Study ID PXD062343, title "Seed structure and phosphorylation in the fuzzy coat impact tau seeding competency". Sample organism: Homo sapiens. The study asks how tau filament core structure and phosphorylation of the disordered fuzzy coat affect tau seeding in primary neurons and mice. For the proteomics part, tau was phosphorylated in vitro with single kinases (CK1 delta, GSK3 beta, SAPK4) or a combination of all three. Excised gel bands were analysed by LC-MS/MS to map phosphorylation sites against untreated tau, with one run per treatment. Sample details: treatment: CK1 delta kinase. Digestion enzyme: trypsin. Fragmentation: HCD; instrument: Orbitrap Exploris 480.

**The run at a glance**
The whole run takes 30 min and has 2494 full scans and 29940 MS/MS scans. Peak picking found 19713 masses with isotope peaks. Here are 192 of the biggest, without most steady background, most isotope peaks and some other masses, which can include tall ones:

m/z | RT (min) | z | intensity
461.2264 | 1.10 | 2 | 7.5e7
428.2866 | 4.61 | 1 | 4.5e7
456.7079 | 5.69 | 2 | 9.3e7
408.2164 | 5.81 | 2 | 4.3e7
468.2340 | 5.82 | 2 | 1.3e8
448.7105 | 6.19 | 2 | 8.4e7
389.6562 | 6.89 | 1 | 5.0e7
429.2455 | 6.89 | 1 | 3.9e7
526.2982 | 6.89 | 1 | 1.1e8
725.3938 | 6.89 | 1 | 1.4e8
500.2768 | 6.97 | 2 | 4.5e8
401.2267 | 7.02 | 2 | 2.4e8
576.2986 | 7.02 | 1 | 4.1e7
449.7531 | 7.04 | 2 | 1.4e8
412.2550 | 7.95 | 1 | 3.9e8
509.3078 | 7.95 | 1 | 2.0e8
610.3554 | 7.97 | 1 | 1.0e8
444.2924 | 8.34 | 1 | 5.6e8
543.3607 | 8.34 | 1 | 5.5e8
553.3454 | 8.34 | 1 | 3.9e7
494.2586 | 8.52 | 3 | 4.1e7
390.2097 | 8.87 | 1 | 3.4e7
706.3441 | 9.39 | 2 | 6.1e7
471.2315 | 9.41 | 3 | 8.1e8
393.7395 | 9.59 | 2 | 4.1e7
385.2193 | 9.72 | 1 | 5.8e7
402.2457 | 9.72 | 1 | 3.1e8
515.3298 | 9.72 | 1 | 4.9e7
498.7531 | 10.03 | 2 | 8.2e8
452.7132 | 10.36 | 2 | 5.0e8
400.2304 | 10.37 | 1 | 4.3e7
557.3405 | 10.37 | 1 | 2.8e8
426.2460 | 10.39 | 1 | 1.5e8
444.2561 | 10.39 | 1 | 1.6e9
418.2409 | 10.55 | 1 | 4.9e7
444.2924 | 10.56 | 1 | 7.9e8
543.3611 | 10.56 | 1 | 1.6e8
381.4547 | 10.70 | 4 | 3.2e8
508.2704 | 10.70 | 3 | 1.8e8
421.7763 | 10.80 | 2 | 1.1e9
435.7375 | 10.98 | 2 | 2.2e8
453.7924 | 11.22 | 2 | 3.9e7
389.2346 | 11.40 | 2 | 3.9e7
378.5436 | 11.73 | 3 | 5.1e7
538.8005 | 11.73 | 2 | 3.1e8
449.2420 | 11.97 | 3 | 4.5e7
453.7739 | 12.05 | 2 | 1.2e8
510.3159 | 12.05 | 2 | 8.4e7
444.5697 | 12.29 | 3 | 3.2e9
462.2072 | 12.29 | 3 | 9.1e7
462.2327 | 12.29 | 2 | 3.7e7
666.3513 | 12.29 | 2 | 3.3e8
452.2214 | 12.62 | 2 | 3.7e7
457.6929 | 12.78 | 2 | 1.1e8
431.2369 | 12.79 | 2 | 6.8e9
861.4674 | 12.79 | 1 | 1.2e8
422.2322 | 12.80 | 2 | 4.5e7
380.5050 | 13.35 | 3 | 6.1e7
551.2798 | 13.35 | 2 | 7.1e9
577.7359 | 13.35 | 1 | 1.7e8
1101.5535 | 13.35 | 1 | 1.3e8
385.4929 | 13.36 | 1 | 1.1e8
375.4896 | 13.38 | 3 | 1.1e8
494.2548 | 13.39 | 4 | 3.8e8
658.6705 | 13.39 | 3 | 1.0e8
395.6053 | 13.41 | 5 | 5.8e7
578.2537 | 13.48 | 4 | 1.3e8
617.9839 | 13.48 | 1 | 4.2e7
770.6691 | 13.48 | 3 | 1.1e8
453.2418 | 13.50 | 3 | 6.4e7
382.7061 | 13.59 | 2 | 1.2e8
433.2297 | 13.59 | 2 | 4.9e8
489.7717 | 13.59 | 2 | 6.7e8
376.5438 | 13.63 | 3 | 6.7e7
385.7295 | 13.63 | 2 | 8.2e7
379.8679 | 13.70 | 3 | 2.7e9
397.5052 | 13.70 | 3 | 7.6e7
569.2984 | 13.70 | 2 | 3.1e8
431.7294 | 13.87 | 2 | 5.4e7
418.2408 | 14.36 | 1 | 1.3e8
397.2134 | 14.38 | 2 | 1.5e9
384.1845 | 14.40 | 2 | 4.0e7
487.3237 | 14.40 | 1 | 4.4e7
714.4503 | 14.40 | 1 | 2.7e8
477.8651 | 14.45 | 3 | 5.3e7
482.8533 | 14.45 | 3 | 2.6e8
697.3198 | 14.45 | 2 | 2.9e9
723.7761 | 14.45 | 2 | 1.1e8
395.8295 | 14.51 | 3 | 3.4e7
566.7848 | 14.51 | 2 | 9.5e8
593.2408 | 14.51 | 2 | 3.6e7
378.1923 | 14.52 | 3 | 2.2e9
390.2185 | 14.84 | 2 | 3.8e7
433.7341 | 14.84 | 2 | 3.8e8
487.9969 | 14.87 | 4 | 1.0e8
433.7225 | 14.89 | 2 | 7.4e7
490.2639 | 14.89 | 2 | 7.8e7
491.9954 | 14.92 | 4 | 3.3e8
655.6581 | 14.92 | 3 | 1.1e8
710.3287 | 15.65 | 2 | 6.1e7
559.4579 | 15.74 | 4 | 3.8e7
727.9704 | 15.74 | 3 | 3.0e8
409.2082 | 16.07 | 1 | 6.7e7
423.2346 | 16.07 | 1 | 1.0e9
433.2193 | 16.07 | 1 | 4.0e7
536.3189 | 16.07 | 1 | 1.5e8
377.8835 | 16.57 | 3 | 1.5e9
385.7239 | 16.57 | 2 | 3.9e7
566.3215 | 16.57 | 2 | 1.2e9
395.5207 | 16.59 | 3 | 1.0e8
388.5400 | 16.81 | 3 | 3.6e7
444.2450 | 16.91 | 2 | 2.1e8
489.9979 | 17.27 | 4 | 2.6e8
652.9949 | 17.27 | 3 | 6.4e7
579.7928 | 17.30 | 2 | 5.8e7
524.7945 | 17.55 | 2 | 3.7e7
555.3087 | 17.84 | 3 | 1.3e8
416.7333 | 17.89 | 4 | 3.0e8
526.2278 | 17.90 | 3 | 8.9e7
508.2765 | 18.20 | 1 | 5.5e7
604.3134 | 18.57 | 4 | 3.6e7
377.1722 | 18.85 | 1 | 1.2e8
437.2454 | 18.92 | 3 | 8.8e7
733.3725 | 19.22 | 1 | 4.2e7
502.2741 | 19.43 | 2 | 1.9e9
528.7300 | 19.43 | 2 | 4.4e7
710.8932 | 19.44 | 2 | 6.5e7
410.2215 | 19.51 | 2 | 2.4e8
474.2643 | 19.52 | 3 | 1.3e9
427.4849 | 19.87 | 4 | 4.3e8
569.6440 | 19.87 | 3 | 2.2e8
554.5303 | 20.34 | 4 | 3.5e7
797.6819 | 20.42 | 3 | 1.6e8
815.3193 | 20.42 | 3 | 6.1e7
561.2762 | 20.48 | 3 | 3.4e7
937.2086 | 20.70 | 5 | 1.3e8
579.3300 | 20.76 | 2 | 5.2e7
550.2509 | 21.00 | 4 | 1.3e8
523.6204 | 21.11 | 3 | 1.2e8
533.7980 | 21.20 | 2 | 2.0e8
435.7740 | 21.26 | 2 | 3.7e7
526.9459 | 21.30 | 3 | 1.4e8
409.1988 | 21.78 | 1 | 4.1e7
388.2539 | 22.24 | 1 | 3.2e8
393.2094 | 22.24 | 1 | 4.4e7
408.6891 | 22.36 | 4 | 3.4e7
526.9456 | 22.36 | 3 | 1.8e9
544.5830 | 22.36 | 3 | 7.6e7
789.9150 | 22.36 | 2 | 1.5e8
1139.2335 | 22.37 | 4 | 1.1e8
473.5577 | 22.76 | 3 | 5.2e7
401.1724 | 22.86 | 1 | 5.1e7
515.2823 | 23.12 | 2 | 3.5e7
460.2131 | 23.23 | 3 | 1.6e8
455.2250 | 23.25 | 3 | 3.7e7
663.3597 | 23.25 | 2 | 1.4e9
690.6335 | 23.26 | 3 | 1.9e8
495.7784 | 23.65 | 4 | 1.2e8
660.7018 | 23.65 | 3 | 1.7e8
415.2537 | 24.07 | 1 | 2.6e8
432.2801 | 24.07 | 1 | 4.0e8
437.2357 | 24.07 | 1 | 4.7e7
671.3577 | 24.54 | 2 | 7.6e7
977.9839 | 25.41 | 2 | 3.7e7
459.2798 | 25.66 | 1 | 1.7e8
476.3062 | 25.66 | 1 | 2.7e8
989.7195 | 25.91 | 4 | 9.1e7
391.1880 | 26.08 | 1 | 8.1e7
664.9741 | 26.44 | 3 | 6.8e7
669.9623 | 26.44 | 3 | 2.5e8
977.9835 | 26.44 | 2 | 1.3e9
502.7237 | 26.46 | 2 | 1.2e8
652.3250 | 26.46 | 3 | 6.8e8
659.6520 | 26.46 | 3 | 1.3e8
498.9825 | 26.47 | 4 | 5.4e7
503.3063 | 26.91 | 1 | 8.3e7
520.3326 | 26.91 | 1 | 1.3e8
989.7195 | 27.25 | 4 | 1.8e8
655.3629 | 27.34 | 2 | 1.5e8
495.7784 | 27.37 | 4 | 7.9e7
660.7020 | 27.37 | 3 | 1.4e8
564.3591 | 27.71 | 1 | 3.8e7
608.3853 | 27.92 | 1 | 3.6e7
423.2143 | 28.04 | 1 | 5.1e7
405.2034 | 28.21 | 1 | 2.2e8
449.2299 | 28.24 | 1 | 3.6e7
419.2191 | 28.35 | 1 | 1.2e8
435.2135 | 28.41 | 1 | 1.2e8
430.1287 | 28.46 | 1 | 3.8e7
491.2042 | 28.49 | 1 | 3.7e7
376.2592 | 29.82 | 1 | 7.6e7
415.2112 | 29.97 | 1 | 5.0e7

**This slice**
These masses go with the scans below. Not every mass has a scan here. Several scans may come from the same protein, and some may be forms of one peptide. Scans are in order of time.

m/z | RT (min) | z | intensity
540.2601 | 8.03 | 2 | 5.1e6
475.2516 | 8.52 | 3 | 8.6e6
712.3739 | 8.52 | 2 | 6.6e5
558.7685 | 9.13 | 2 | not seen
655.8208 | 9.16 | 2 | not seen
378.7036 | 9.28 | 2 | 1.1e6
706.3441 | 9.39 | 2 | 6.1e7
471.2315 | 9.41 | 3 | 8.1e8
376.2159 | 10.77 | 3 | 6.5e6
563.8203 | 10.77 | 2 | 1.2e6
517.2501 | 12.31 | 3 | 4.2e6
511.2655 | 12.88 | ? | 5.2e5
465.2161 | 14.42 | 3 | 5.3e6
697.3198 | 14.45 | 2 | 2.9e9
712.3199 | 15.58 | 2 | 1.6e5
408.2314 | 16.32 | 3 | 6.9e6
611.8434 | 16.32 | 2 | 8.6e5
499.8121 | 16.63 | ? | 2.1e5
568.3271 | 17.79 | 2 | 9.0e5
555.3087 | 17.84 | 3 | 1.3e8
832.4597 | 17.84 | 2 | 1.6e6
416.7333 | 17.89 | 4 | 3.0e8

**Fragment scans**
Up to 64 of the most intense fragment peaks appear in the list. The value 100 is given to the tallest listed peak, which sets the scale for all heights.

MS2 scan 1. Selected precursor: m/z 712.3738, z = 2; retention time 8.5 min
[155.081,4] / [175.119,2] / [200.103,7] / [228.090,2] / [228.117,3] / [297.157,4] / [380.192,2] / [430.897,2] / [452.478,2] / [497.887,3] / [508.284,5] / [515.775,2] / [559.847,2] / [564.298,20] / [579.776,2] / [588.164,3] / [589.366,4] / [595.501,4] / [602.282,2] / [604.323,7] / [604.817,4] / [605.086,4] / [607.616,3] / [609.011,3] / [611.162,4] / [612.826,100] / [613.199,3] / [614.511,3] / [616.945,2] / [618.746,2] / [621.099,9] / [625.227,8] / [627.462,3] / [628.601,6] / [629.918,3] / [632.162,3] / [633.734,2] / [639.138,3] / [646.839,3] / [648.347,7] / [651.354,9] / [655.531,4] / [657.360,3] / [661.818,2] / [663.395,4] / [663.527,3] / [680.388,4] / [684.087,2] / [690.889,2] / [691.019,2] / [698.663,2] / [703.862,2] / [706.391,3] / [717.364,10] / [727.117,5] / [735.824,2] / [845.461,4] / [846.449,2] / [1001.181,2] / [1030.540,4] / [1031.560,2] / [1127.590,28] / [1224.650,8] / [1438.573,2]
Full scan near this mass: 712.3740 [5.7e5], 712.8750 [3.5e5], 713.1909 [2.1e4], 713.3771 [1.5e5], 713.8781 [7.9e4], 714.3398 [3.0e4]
Peptide: GAAPPGQKGQANATR
Est. probability: 99%
Protein: Microtubule-associated protein tau (MAPT, P10636)
Explained peaks:
y1: 175.119
y7: 717.364
y8: 845.461
y10: 1030.540
y10^2: 515.775
y11: 1127.590
y11^2: 564.298
y12: 1224.650
y12^2: 612.826
y13^2: 648.347
b3: 200.103
b4: 297.157
y12-NH3^2: 604.323
parent-NH3^2: 703.862
PG internal: 155.081
PPGQ internal: 380.192
PPGQK internal: 508.284

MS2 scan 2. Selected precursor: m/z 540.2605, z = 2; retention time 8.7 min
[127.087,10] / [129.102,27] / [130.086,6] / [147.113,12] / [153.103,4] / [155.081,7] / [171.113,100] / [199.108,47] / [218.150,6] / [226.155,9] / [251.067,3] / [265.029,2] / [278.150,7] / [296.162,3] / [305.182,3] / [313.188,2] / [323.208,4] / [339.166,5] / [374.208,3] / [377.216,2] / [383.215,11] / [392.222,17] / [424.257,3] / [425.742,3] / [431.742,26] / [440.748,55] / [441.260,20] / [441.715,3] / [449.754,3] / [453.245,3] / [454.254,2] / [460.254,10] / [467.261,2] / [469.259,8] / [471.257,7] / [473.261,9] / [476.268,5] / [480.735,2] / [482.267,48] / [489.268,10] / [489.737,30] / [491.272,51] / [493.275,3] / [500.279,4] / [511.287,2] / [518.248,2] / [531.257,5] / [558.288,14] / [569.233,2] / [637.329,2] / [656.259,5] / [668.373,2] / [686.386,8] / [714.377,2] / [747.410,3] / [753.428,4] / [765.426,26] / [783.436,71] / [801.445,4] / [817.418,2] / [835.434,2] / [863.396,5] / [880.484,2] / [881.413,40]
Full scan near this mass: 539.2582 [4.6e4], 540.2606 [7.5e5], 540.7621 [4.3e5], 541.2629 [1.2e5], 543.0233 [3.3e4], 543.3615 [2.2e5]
Peptide: TPPKSPS(ph)SAK
Est. probability: 95%
Protein: Microtubule-associated protein tau (MAPT, P10636)
Explained peaks:
y1: 147.113
y2: 218.150
y3: 305.182
y5: 569.233
y6: 656.259
y8: 881.413
y9^2: 489.737
b2: 199.108
b3: 296.162
b4: 424.257
b5: 511.287
y1-H2O: 129.102
y1-NH3: 130.086
y4-H3PO4: 374.208
y5-H3PO4: 471.257
y6-H3PO4: 558.288
y7-H3PO4: 686.386
y8-H3PO4: 783.436
y8-H2O: 863.396
y8-H3PO4^2: 392.222
y9-H3PO4: 880.484
y9-H3PO4^2: 440.748
y9-H2O^2: 480.735
b3-H2O: 278.150
b5-H2O: 493.275
b9-H3PO4: 835.434
a2: 171.113
parent-H3PO4^2: 491.272
parent-H2O^2: 531.257
PK internal: 226.155
PKS internal: 313.188
PPK internal: 323.208

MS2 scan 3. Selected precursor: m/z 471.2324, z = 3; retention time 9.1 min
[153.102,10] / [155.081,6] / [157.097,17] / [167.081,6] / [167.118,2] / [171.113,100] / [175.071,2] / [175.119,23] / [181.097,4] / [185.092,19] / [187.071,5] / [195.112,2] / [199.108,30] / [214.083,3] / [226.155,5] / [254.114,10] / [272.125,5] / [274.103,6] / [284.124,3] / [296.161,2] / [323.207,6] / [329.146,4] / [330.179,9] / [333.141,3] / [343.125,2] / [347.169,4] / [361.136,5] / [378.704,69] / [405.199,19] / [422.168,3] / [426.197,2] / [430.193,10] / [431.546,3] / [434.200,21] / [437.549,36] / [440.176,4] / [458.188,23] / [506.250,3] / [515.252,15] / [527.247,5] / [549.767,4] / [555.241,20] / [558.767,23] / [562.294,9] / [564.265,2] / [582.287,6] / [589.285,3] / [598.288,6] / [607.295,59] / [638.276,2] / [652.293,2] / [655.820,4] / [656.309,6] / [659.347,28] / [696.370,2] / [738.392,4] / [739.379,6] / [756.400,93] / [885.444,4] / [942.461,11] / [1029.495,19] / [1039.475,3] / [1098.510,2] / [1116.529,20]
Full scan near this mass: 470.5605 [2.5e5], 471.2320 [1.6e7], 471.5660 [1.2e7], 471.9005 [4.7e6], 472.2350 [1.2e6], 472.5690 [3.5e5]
Peptide: TPPSSGEPPKSGDR
Est. probability: 99%
Protein: Microtubule-associated protein tau (MAPT, P10636)
Explained peaks:
y1: 175.119
y3: 347.169
y4: 434.200
y5: 562.294
y6: 659.347
y6^2: 330.179
y7: 756.400
y7^2: 378.704
y8: 885.444
y9: 942.461
y10: 1029.495
y10^2: 515.252
y11: 1116.529
y11^2: 558.767
y12^2: 607.295
y12^3: 405.199
y13^2: 655.820
y13^3: 437.549
b2: 199.108
b3: 296.161
b6: 527.247
y7-H2O: 738.392
y7-NH3: 739.379
y10-H2O^2: 506.250
y11-H2O: 1098.510
y11-H2O^2: 549.767
y12-H2O^2: 598.288
b2-H2O: 181.097
b7-H2O: 638.276
a2: 171.113
PS-CO internal: 157.097
PS-H2O internal: 167.081
PP-CO internal: 167.118
SS internal: 175.071
PS internal: 185.092
GE internal: 187.071
PP internal: 195.112
PK internal: 226.155
PSS-H2O internal: 254.114
PSS internal: 272.125
SGE internal: 274.103
GEP internal: 284.124
PPK internal: 323.207
PSSG internal: 329.146
SSGE internal: 361.136
PPSSG internal: 426.197
PSSGE internal: 458.188
PPSSGE internal: 555.241
PPKSGD internal: 582.287

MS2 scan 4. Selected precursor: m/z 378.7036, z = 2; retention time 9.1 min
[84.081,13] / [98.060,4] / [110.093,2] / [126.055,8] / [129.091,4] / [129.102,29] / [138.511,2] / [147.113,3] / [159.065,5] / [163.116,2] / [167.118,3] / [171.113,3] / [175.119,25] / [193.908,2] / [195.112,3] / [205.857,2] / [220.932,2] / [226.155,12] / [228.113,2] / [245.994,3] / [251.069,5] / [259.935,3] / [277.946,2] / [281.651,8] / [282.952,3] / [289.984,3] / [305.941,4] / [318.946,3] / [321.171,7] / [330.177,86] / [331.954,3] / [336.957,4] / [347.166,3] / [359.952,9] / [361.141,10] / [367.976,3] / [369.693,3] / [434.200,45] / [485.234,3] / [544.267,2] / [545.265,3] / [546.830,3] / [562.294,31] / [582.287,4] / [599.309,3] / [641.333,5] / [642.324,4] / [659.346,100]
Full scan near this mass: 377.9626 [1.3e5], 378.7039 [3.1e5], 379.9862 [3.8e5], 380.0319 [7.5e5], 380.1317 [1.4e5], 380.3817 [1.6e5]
Relative to scan 3, the neutral mass is about 655.28 Da lighter. Recurring here: that scan's y1, y3, y4, y5, y6 and y6^2.
Peptide: PPKSGDR
Est. probability: 98%
Protein: Microtubule-associated protein tau (MAPT, P10636)
Explained peaks:
y1: 175.119
y3: 347.166
y4: 434.200
y5: 562.294
y5^2: 281.651
y6: 659.346
y6^2: 330.177
b2: 195.112
b6: 582.287
y5-NH3: 545.265
y6-H2O: 641.333
y6-NH3: 642.324
y6-H2O^2: 321.171
a2: 167.118
PK internal: 226.155
PKSGD internal: 485.234
imm. K-NH3: 84.081

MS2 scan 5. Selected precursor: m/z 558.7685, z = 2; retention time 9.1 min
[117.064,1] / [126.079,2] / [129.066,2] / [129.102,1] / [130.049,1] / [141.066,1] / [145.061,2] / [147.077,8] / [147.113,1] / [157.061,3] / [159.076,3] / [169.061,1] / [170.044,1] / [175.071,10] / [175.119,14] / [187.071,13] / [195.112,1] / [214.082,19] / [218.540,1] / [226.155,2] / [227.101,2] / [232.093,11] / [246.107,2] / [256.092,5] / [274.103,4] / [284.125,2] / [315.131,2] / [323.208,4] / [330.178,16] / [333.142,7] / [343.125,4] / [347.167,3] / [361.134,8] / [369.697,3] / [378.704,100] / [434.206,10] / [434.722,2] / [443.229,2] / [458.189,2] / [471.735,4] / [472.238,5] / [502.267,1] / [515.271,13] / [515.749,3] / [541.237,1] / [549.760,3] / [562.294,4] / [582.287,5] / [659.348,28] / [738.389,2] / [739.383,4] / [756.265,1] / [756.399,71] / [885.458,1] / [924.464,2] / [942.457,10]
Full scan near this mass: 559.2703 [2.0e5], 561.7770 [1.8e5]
Relative to scan 3, the neutral mass is about 295.15 Da lighter. The peaks in common include scan 3's y1, y3, y5, y6, y6^2, y7, y7^2 and y9. Shifted by that mass: scan 3's b6 to 232.093 (b3 here).
Peptide: SSGEPPKSGDR
Est. probability: 99%
Protein: Microtubule-associated protein tau (MAPT, P10636)
Explained peaks:
y1: 175.119
y3: 347.167
y5: 562.294
y6: 659.348
y6^2: 330.178
y7: 756.399
y7^2: 378.704
y8^2: 443.229
y9: 942.457
y9^2: 471.735
b2: 175.071
b3: 232.093
b4: 361.134
b5: 458.189
y7-H2O: 738.389
y7-H2O^2: 369.697
b2-H2O: 157.061
b3-H2O: 214.082
b4-H2O: 343.125
a2: 147.077
a4: 333.142
parent-H2O^2: 549.760
SG internal: 145.061
GE-CO internal: 159.076
GE-H2O internal: 169.061
GE internal: 187.071
PP internal: 195.112
PK internal: 226.155
EP internal: 227.101
SGE-H2O internal: 256.092
SGE internal: 274.103
GEP internal: 284.125
PPK internal: 323.208
PPKSGD internal: 582.287
y9^2 isotope: 472.238

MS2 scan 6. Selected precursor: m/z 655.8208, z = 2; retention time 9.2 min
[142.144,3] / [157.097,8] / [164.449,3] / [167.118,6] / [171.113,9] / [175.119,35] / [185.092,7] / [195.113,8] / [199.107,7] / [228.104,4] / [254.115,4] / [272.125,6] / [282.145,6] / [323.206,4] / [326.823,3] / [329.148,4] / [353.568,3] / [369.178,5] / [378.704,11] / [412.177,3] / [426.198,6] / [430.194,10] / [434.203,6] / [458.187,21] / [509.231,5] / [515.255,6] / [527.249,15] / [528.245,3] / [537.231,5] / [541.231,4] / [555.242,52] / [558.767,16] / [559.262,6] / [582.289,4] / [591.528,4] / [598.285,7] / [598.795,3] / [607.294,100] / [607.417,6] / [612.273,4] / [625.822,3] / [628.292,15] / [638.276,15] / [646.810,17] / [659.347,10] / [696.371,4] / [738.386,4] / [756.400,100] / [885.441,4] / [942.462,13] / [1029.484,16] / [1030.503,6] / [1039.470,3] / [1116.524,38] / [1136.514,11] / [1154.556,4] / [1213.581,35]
Relative to scan 3, the neutral mass is about 101.05 Da lighter. Recurring here: scan 3's y7, y7^2, y8, y9, y10^2, y11, y11^2 and y12^2. Shifted by that mass: scan 3's b3 to 195.113 (b2 here), b6 to 426.198 (b5 here).
Peptide: PPSSGEPPKSGDR
Est. probability: 99%
Protein: Microtubule-associated protein tau (MAPT, P10636)
Explained peaks:
y1: 175.119
y4: 434.203
y6: 659.347
y7: 756.400
y7^2: 378.704
y8: 885.441
y9: 942.462
y10^2: 515.255
y11: 1116.524
y11^2: 558.767
y12: 1213.581
y12^2: 607.294
b2: 195.113
b3: 282.145
b4: 369.178
b5: 426.198
b6: 555.242
b12: 1136.514
y7-H2O: 738.386
y12-H2O^2: 598.285
b6-H2O: 537.231
a2: 167.118
a6: 527.249
parent-H2O^2: 646.810
PS-CO internal: 157.097
PS internal: 185.092
PSS-H2O internal: 254.115
PSS internal: 272.125
PPK internal: 323.206
PSSG internal: 329.148
PSSGE internal: 458.187
PPKSGD internal: 582.289

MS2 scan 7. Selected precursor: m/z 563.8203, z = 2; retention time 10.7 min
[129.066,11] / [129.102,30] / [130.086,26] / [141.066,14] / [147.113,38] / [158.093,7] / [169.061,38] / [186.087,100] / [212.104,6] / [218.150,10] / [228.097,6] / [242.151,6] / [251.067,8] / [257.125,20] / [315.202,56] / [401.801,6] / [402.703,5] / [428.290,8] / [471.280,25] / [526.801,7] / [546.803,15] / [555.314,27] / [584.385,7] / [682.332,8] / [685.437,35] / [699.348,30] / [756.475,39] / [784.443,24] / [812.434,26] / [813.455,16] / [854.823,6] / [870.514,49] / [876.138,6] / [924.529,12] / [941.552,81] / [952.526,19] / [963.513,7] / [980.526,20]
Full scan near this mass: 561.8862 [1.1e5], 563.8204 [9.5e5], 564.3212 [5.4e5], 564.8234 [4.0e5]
Peptide: GQANATRIPAK
Est. probability: 99%
Protein: Microtubule-associated protein tau (MAPT, P10636)
Explained peaks:
y1: 147.113
y2: 218.150
y3: 315.202
y4: 428.290
y5: 584.385
y6: 685.437
y7: 756.475
y8: 870.514
y9: 941.552
y9^2: 471.280
b2: 186.087
b3: 257.125
b7: 699.348
b8: 812.434
b10: 980.526
y1-H2O: 129.102
y1-NH3: 130.086
y9-NH3: 924.529
b2-NH3: 169.061
b7-NH3: 682.332
a2: 158.093
a8: 784.443
a10: 952.526

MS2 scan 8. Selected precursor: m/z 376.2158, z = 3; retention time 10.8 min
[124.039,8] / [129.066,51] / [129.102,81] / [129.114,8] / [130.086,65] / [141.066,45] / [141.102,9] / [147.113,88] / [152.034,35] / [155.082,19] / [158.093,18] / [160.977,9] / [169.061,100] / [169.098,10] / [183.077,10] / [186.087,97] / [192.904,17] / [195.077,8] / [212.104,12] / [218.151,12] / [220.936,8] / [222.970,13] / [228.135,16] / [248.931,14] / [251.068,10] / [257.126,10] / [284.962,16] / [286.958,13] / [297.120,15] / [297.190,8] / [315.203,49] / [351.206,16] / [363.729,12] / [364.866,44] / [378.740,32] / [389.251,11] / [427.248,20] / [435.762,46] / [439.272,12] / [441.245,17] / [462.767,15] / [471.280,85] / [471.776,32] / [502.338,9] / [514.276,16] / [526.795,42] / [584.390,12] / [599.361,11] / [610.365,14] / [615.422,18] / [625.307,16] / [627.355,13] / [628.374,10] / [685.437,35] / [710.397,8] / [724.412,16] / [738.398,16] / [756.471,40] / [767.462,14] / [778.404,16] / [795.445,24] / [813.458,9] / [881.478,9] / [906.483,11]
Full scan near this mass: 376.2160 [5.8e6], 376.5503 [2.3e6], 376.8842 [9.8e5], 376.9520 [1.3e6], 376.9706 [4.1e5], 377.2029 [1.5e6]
Same neutral mass as scan 7, at another charge and at about the same time. The peaks in common include that scan's b3, y1, y2, y3, y5, y6, y7 and y9^2.
Peptide: GQANATRIPAK
Est. probability: 99%
Protein: Microtubule-associated protein tau (MAPT, P10636)
Explained peaks:
y1: 147.113
y2: 218.151
y3: 315.203
y5: 584.390
y6: 685.437
y7: 756.471
y7^2: 378.740
y8^2: 435.762
y9^2: 471.280
b2: 186.087
b3: 257.126
y1-H2O: 129.102
y1-NH3: 130.086
y3-H2O: 297.190
y8-NH3^2: 427.248
y9-NH3^2: 462.767
y10-NH3^2: 526.795
b2-NH3: 169.061
a2: 158.093
PA-CO internal: 141.102
PA internal: 169.098
imm. R: 129.114

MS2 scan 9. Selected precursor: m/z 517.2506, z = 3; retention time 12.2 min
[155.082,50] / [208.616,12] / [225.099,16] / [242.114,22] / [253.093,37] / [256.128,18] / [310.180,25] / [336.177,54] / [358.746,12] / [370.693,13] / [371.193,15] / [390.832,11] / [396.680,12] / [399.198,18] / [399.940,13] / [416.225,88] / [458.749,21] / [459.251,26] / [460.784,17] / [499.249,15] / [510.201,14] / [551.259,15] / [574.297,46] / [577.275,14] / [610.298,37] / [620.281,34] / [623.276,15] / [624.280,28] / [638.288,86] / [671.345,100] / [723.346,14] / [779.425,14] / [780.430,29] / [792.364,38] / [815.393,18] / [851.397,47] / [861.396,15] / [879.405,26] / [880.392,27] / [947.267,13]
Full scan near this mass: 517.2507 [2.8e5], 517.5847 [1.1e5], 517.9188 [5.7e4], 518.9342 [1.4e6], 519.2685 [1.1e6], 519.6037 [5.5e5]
Peptide: RSGYSSPGSPGTPGSR
Est. probability: 90%
Protein: Microtubule-associated protein tau (MAPT, P10636)
Explained peaks:
y4: 416.225
y4^2: 208.616
y6: 574.297
y7: 671.345
y7^2: 336.177
y9: 815.393
b5: 551.259
b6: 638.288
b8: 792.364
b8^2: 396.680
b9: 879.405
y4-NH3: 399.198
y8-H2O^2: 370.693
b6-H2O: 620.281
a6: 610.298
a9: 851.397
PG internal: 155.082
SPG internal: 242.114
PGT internal: 256.128

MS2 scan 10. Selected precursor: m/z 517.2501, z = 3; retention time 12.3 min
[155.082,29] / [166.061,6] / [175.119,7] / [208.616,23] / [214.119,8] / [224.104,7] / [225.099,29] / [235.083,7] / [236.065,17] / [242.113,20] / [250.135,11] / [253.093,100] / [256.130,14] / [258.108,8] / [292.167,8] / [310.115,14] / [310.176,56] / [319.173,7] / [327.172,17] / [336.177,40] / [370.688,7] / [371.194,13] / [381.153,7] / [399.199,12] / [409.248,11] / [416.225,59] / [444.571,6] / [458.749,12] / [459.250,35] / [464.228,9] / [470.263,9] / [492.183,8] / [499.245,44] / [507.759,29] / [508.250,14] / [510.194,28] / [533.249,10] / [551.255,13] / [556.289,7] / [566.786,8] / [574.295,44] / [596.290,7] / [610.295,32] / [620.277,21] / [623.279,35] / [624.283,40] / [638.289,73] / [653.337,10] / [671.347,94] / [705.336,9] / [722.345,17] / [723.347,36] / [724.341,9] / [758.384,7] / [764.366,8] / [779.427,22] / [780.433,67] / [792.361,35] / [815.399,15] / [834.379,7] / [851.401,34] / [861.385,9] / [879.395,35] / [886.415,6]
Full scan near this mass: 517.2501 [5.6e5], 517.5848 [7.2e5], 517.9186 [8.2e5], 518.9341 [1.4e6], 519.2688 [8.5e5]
The same precursor as scan 9 and at about the same time. The peaks in common include scan 9's b8, b9, y4, y4^2, y6, y7, y7^2 and y9.
Peptide: RSGYSSPGSPGTPGSR
Est. probability: 99%
Protein: Microtubule-associated protein tau (MAPT, P10636)
Explained peaks:
y1: 175.119
y3: 319.173
y4: 416.225
y4^2: 208.616
y6: 574.295
y7: 671.347
y7^2: 336.177
y8: 758.384
y9: 815.399
b4: 464.228
b5: 551.255
b6: 638.289
b8: 792.361
b9: 879.395
y4-NH3: 399.199
y5-H2O^2: 250.135
y6-H2O: 556.289
y7-H2O: 653.337
y7-H2O^2: 327.172
y8-H2O^2: 370.688
b4-NH3^2: 224.104
b5-H2O: 533.249
b6-H2O: 620.277
b9-H2O: 861.385
a6: 610.295
a8: 764.366
a9: 851.401
SPG internal: 242.113
PGT internal: 256.130

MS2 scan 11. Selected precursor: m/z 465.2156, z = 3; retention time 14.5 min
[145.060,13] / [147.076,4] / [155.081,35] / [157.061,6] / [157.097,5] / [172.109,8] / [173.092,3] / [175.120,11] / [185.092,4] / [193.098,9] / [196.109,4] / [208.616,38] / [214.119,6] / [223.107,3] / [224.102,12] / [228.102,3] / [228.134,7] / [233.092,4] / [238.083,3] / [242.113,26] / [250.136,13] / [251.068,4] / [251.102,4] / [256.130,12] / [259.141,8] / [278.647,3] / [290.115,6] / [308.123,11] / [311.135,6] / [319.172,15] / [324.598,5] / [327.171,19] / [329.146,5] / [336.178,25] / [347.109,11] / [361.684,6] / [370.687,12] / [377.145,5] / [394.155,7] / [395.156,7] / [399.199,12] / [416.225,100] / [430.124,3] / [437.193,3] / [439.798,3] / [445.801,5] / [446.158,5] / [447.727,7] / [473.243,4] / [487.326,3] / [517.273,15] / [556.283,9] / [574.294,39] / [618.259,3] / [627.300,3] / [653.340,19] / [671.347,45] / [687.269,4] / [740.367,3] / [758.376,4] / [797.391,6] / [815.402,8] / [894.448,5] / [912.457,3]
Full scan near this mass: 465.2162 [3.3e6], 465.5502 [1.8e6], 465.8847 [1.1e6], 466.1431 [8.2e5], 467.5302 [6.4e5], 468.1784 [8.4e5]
Against scan 10, this peptide measures about 156.10 Da lighter. The peaks in common include that scan's y3, y4, y4^2, y6, y7, y7^2, y8 and y9. Shifted by that mass: that scan's b4 to 308.123 (b3 here), b5 to 395.156 (b4 here).
Peptide: SGYSSPGSPGTPGSR
Est. probability: 99%
Protein: Microtubule-associated protein tau (MAPT, P10636)
Explained peaks:
y1: 175.120
y3: 319.172
y4: 416.225
y4^2: 208.616
y5: 517.273
y5^2: 259.141
y6: 574.294
y7: 671.347
y7^2: 336.178
y8: 758.376
y9: 815.402
y10: 912.457
b2: 145.060
b3: 308.123
b4: 395.156
y4-NH3: 399.199
y5-H2O^2: 250.136
y6-H2O: 556.283
y6-H2O^2: 278.647
y7-H2O: 653.340
y7-H2O^2: 327.171
y8-H2O: 740.367
y8-H2O^2: 370.687
y9-H2O: 797.391
y10-H2O: 894.448
y10-H2O^2: 447.727
b3-H2O: 290.115
b4-H2O: 377.145
b7-H2O: 618.259
PG internal: 155.081
SP-CO internal: 157.097
SP internal: 185.092
YS-CO internal: 223.107
SPG-H2O internal: 224.102
YS-H2O internal: 233.092
SPG internal: 242.113
YS internal: 251.102
PGT internal: 256.130
SSPG internal: 329.146

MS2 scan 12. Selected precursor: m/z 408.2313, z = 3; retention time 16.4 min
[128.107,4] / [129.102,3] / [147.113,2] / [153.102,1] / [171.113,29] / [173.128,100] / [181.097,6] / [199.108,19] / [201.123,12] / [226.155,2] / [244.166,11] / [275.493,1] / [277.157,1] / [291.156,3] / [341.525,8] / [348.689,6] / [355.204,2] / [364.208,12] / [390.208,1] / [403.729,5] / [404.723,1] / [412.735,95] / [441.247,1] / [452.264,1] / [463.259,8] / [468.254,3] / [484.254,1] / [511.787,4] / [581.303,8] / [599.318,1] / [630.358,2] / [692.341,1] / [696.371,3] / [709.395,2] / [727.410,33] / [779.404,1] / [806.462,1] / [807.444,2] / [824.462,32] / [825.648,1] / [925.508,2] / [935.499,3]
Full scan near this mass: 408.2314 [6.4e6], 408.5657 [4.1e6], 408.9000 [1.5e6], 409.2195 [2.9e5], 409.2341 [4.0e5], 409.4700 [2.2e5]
Peptide: SLPTPPTREPK
Est. probability: 99%
Protein: Microtubule-associated protein tau (MAPT, P10636)
Explained peaks:
y1: 147.113
y2: 244.166
y5: 630.358
y6: 727.410
y6^2: 364.208
y7: 824.462
y7^2: 412.735
y8: 925.508
y8^2: 463.259
y9^2: 511.787
y9^3: 341.525
b2: 201.123
y1-H2O: 129.102
y2-H2O: 226.155
y6-H2O: 709.395
y7-NH3: 807.444
y7-H2O^2: 403.729
a2: 173.128
PT-CO internal: 171.113
PT-H2O internal: 181.097
PT internal: 199.108
PPTR internal: 452.264
PTRE internal: 484.254
PPTRE internal: 581.303

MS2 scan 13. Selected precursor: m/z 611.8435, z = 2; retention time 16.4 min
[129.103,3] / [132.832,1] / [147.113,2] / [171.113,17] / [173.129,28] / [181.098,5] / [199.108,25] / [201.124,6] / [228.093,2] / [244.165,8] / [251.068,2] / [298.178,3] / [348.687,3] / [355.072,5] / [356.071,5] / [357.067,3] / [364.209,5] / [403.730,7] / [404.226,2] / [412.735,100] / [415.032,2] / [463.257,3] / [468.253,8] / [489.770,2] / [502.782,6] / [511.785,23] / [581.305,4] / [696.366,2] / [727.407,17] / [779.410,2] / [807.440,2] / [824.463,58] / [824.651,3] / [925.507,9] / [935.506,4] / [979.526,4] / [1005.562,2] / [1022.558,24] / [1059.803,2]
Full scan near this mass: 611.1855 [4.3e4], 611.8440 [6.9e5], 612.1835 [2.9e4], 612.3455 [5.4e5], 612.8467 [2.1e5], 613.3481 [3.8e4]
Same neutral mass as scan 12, at another charge and at about the same time. Shared peaks include scan 12's y2, y6, y6^2, y7, y7^2, y8, y8^2 and y9^2.
Peptide: SLPTPPTREPK
Est. probability: 99%
Protein: Microtubule-associated protein tau (MAPT, P10636)
Explained peaks:
y1: 147.113
y2: 244.165
y6: 727.407
y6^2: 364.209
y7: 824.463
y7^2: 412.735
y8: 925.507
y8^2: 463.257
y9: 1022.558
y9^2: 511.785
b2: 201.124
b3: 298.178
b9: 979.526
y1-H2O: 129.103
y7-NH3: 807.440
y7-H2O^2: 403.730
y7-NH3^2: 404.226
y9-H2O^2: 502.782
a2: 173.129
PT-CO internal: 171.113
PT-H2O internal: 181.098
PT internal: 199.108
PPTRE internal: 581.305

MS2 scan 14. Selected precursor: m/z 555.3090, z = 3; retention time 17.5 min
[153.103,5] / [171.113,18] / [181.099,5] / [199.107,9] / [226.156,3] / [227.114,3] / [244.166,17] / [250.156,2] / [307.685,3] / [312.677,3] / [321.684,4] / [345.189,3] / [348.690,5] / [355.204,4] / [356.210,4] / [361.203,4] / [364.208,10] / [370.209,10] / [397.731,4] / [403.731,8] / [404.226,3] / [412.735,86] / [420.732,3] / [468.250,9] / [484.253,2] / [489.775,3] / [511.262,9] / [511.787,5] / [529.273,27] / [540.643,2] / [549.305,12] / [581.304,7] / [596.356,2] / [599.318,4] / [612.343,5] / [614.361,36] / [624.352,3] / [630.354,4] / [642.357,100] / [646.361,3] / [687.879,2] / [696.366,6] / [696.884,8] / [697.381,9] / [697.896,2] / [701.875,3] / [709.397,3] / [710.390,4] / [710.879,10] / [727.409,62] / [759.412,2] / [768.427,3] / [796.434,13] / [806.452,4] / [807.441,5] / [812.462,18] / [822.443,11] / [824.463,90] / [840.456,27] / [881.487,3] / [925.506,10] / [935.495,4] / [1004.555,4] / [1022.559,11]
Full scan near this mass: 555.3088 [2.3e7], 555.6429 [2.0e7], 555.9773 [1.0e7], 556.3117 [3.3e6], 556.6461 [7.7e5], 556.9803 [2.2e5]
Relative to scan 13, the neutral mass is about 441.23 Da heavier. Recurring here: that scan's y2, y6, y6^2, y7, y7^2, y8, y9 and y9^2. Moved by the same mass: scan 13's b2 to 642.357 (b6 here).
Peptide: SRTPSLPTPPTREPK
Est. probability: 99%
Protein: Microtubule-associated protein tau (MAPT, P10636)
Explained peaks:
y2: 244.166
y5: 630.354
y6: 727.409
y6^2: 364.208
y7: 824.463
y7^2: 412.735
y8: 925.506
y9: 1022.559
y9^2: 511.787
b3: 345.189
b5: 529.273
b6: 642.357
b6^2: 321.684
b7^2: 370.209
b8: 840.456
b8^2: 420.732
b12^2: 646.361
b13^2: 710.879
b14^2: 759.412
y2-H2O: 226.156
y5-H2O: 612.343
y6-H2O: 709.397
y6-NH3: 710.390
y7-H2O: 806.452
y7-NH3: 807.441
y7-H2O^2: 403.731
y7-NH3^2: 404.226
y9-H2O: 1004.555
b2-NH3: 227.114
b5-H2O: 511.262
b6-H2O: 624.352
b6-H2O^2: 312.677
b7-H2O^2: 361.203
b8-H2O: 822.443
b13-H2O^2: 701.875
a6: 614.361
a8: 812.462
parent-H2O^3: 549.305
TP-CO internal: 171.113
TP-H2O internal: 181.099
TP internal: 199.107
PTRE internal: 484.253
PPTRE internal: 581.304

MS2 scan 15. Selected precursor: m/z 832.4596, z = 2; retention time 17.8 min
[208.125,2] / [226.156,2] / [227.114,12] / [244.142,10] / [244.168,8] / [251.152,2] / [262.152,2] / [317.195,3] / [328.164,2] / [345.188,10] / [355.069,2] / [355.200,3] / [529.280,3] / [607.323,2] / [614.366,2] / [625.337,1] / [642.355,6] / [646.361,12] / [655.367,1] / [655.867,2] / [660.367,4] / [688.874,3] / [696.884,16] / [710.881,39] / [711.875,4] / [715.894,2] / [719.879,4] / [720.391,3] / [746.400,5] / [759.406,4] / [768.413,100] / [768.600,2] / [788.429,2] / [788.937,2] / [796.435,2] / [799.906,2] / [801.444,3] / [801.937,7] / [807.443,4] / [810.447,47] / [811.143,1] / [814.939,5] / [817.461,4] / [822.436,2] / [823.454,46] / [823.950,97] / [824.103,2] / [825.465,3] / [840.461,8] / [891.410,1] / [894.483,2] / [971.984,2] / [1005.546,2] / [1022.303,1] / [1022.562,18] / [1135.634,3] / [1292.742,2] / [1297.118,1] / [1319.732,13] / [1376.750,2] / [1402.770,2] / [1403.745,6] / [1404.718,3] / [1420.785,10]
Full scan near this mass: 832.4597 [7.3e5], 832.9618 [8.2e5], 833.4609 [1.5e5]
Same neutral mass as scan 14, in a different charge state and at about the same time. The peaks in common include scan 14's b5, b6, b8, b12^2, b13^2, b14^2, y2 and y9.
Peptide: SRTPSLPTPPTREPK
Est. probability: 99%
Protein: Microtubule-associated protein tau (MAPT, P10636)
Explained peaks:
y2: 244.168
y9: 1022.562
y10: 1135.634
y12: 1319.732
y12^2: 660.367
y13: 1420.785
y14^2: 788.937
b2: 244.142
b3: 345.188
b5: 529.280
b6: 642.355
b8: 840.461
b12^2: 646.361
b13^2: 710.881
b14^2: 759.406
y2-H2O: 226.156
y3-H2O: 355.200
y7-NH3: 807.443
y9-NH3: 1005.546
b2-NH3: 227.114
b3-NH3: 328.164
b6-NH3: 625.337
b8-H2O: 822.436
b13-H2O: 1402.770
b13-NH3: 1403.745
a3: 317.195
a6: 614.366
parent-H2O^2: 823.454
parent-NH3^2: 823.950

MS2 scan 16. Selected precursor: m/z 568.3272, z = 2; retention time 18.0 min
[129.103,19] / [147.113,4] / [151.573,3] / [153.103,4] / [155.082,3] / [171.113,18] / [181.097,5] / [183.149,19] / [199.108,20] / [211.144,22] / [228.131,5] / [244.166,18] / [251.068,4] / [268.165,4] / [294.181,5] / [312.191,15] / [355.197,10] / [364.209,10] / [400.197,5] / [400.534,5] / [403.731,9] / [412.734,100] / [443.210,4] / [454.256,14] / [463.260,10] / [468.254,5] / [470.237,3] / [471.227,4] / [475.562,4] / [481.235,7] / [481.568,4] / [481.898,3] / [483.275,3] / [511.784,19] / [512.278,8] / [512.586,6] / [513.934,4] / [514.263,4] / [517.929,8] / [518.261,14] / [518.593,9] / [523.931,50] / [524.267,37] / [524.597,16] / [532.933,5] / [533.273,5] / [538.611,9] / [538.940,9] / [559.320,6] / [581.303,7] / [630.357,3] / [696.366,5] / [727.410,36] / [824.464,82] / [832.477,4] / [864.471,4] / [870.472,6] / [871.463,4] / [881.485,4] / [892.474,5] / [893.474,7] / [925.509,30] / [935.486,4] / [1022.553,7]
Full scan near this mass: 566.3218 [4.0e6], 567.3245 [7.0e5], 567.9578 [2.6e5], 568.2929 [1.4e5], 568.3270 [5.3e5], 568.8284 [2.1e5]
Relative to scan 12, this peptide measures about 87.03 Da lighter. Shared peaks include that scan's y5, y6, y6^2, y7, y7^2, y8, y8^2 and y9^2.
Peptide: LPTPPTREPK
Est. probability: 99%
Protein: Microtubule-associated protein tau (MAPT, P10636)
Explained peaks:
y1: 147.113
y2: 244.166
y5: 630.357
y6: 727.410
y6^2: 364.209
y7: 824.464
y7^2: 412.734
y8: 925.509
y8^2: 463.260
y9: 1022.553
y9^2: 511.784
b2: 211.144
b3: 312.191
y1-H2O: 129.103
y3-H2O: 355.197
y4-NH3: 512.278
y7-H2O^2: 403.731
y8-H2O^2: 454.256
b3-H2O: 294.181
a2: 183.149
parent-H2O^2: 559.320
PT-CO internal: 171.113
PT-H2O internal: 181.097
PT internal: 199.108
PPTRE internal: 581.303

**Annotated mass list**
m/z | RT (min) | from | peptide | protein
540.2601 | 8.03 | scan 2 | TPPKSPS(ph)SAK | MAPT
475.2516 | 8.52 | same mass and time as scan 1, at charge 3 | GAAPPGQKGQANATR | MAPT
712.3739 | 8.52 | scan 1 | GAAPPGQKGQANATR | MAPT
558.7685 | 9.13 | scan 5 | SSGEPPKSGDR | MAPT
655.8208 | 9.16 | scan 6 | PPSSGEPPKSGDR | MAPT
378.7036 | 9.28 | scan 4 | PPKSGDR | MAPT
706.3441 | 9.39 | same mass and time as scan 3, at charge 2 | TPPSSGEPPKSGDR | MAPT
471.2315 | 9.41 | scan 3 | TPPSSGEPPKSGDR | MAPT
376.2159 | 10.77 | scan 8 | GQANATRIPAK | MAPT
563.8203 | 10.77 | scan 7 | GQANATRIPAK | MAPT
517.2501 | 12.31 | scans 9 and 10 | RSGYSSPGSPGTPGSR | MAPT
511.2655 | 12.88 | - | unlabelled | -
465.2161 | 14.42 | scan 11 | SGYSSPGSPGTPGSR | MAPT
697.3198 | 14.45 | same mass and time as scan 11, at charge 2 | SGYSSPGSPGTPGSR | MAPT
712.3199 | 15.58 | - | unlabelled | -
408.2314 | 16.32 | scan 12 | SLPTPPTREPK | MAPT
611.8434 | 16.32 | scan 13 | SLPTPPTREPK | MAPT
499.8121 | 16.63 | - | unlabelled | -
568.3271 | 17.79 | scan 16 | LPTPPTREPK | MAPT
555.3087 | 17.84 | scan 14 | SRTPSLPTPPTREPK | MAPT
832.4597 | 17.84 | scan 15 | SRTPSLPTPPTREPK | MAPT
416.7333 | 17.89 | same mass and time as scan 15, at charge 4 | SRTPSLPTPPTREPK | MAPT

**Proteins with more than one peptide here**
- Scans 1, 2, 3, 4, 5, 6, 7, 8, 9, 10, 11, 12, 13, 14, 15 and 16: 12 peptides of Microtubule-associated protein tau (MAPT, P10636). These scans cover residues 473-491, 498-541 and 548-557 of its 758 residues.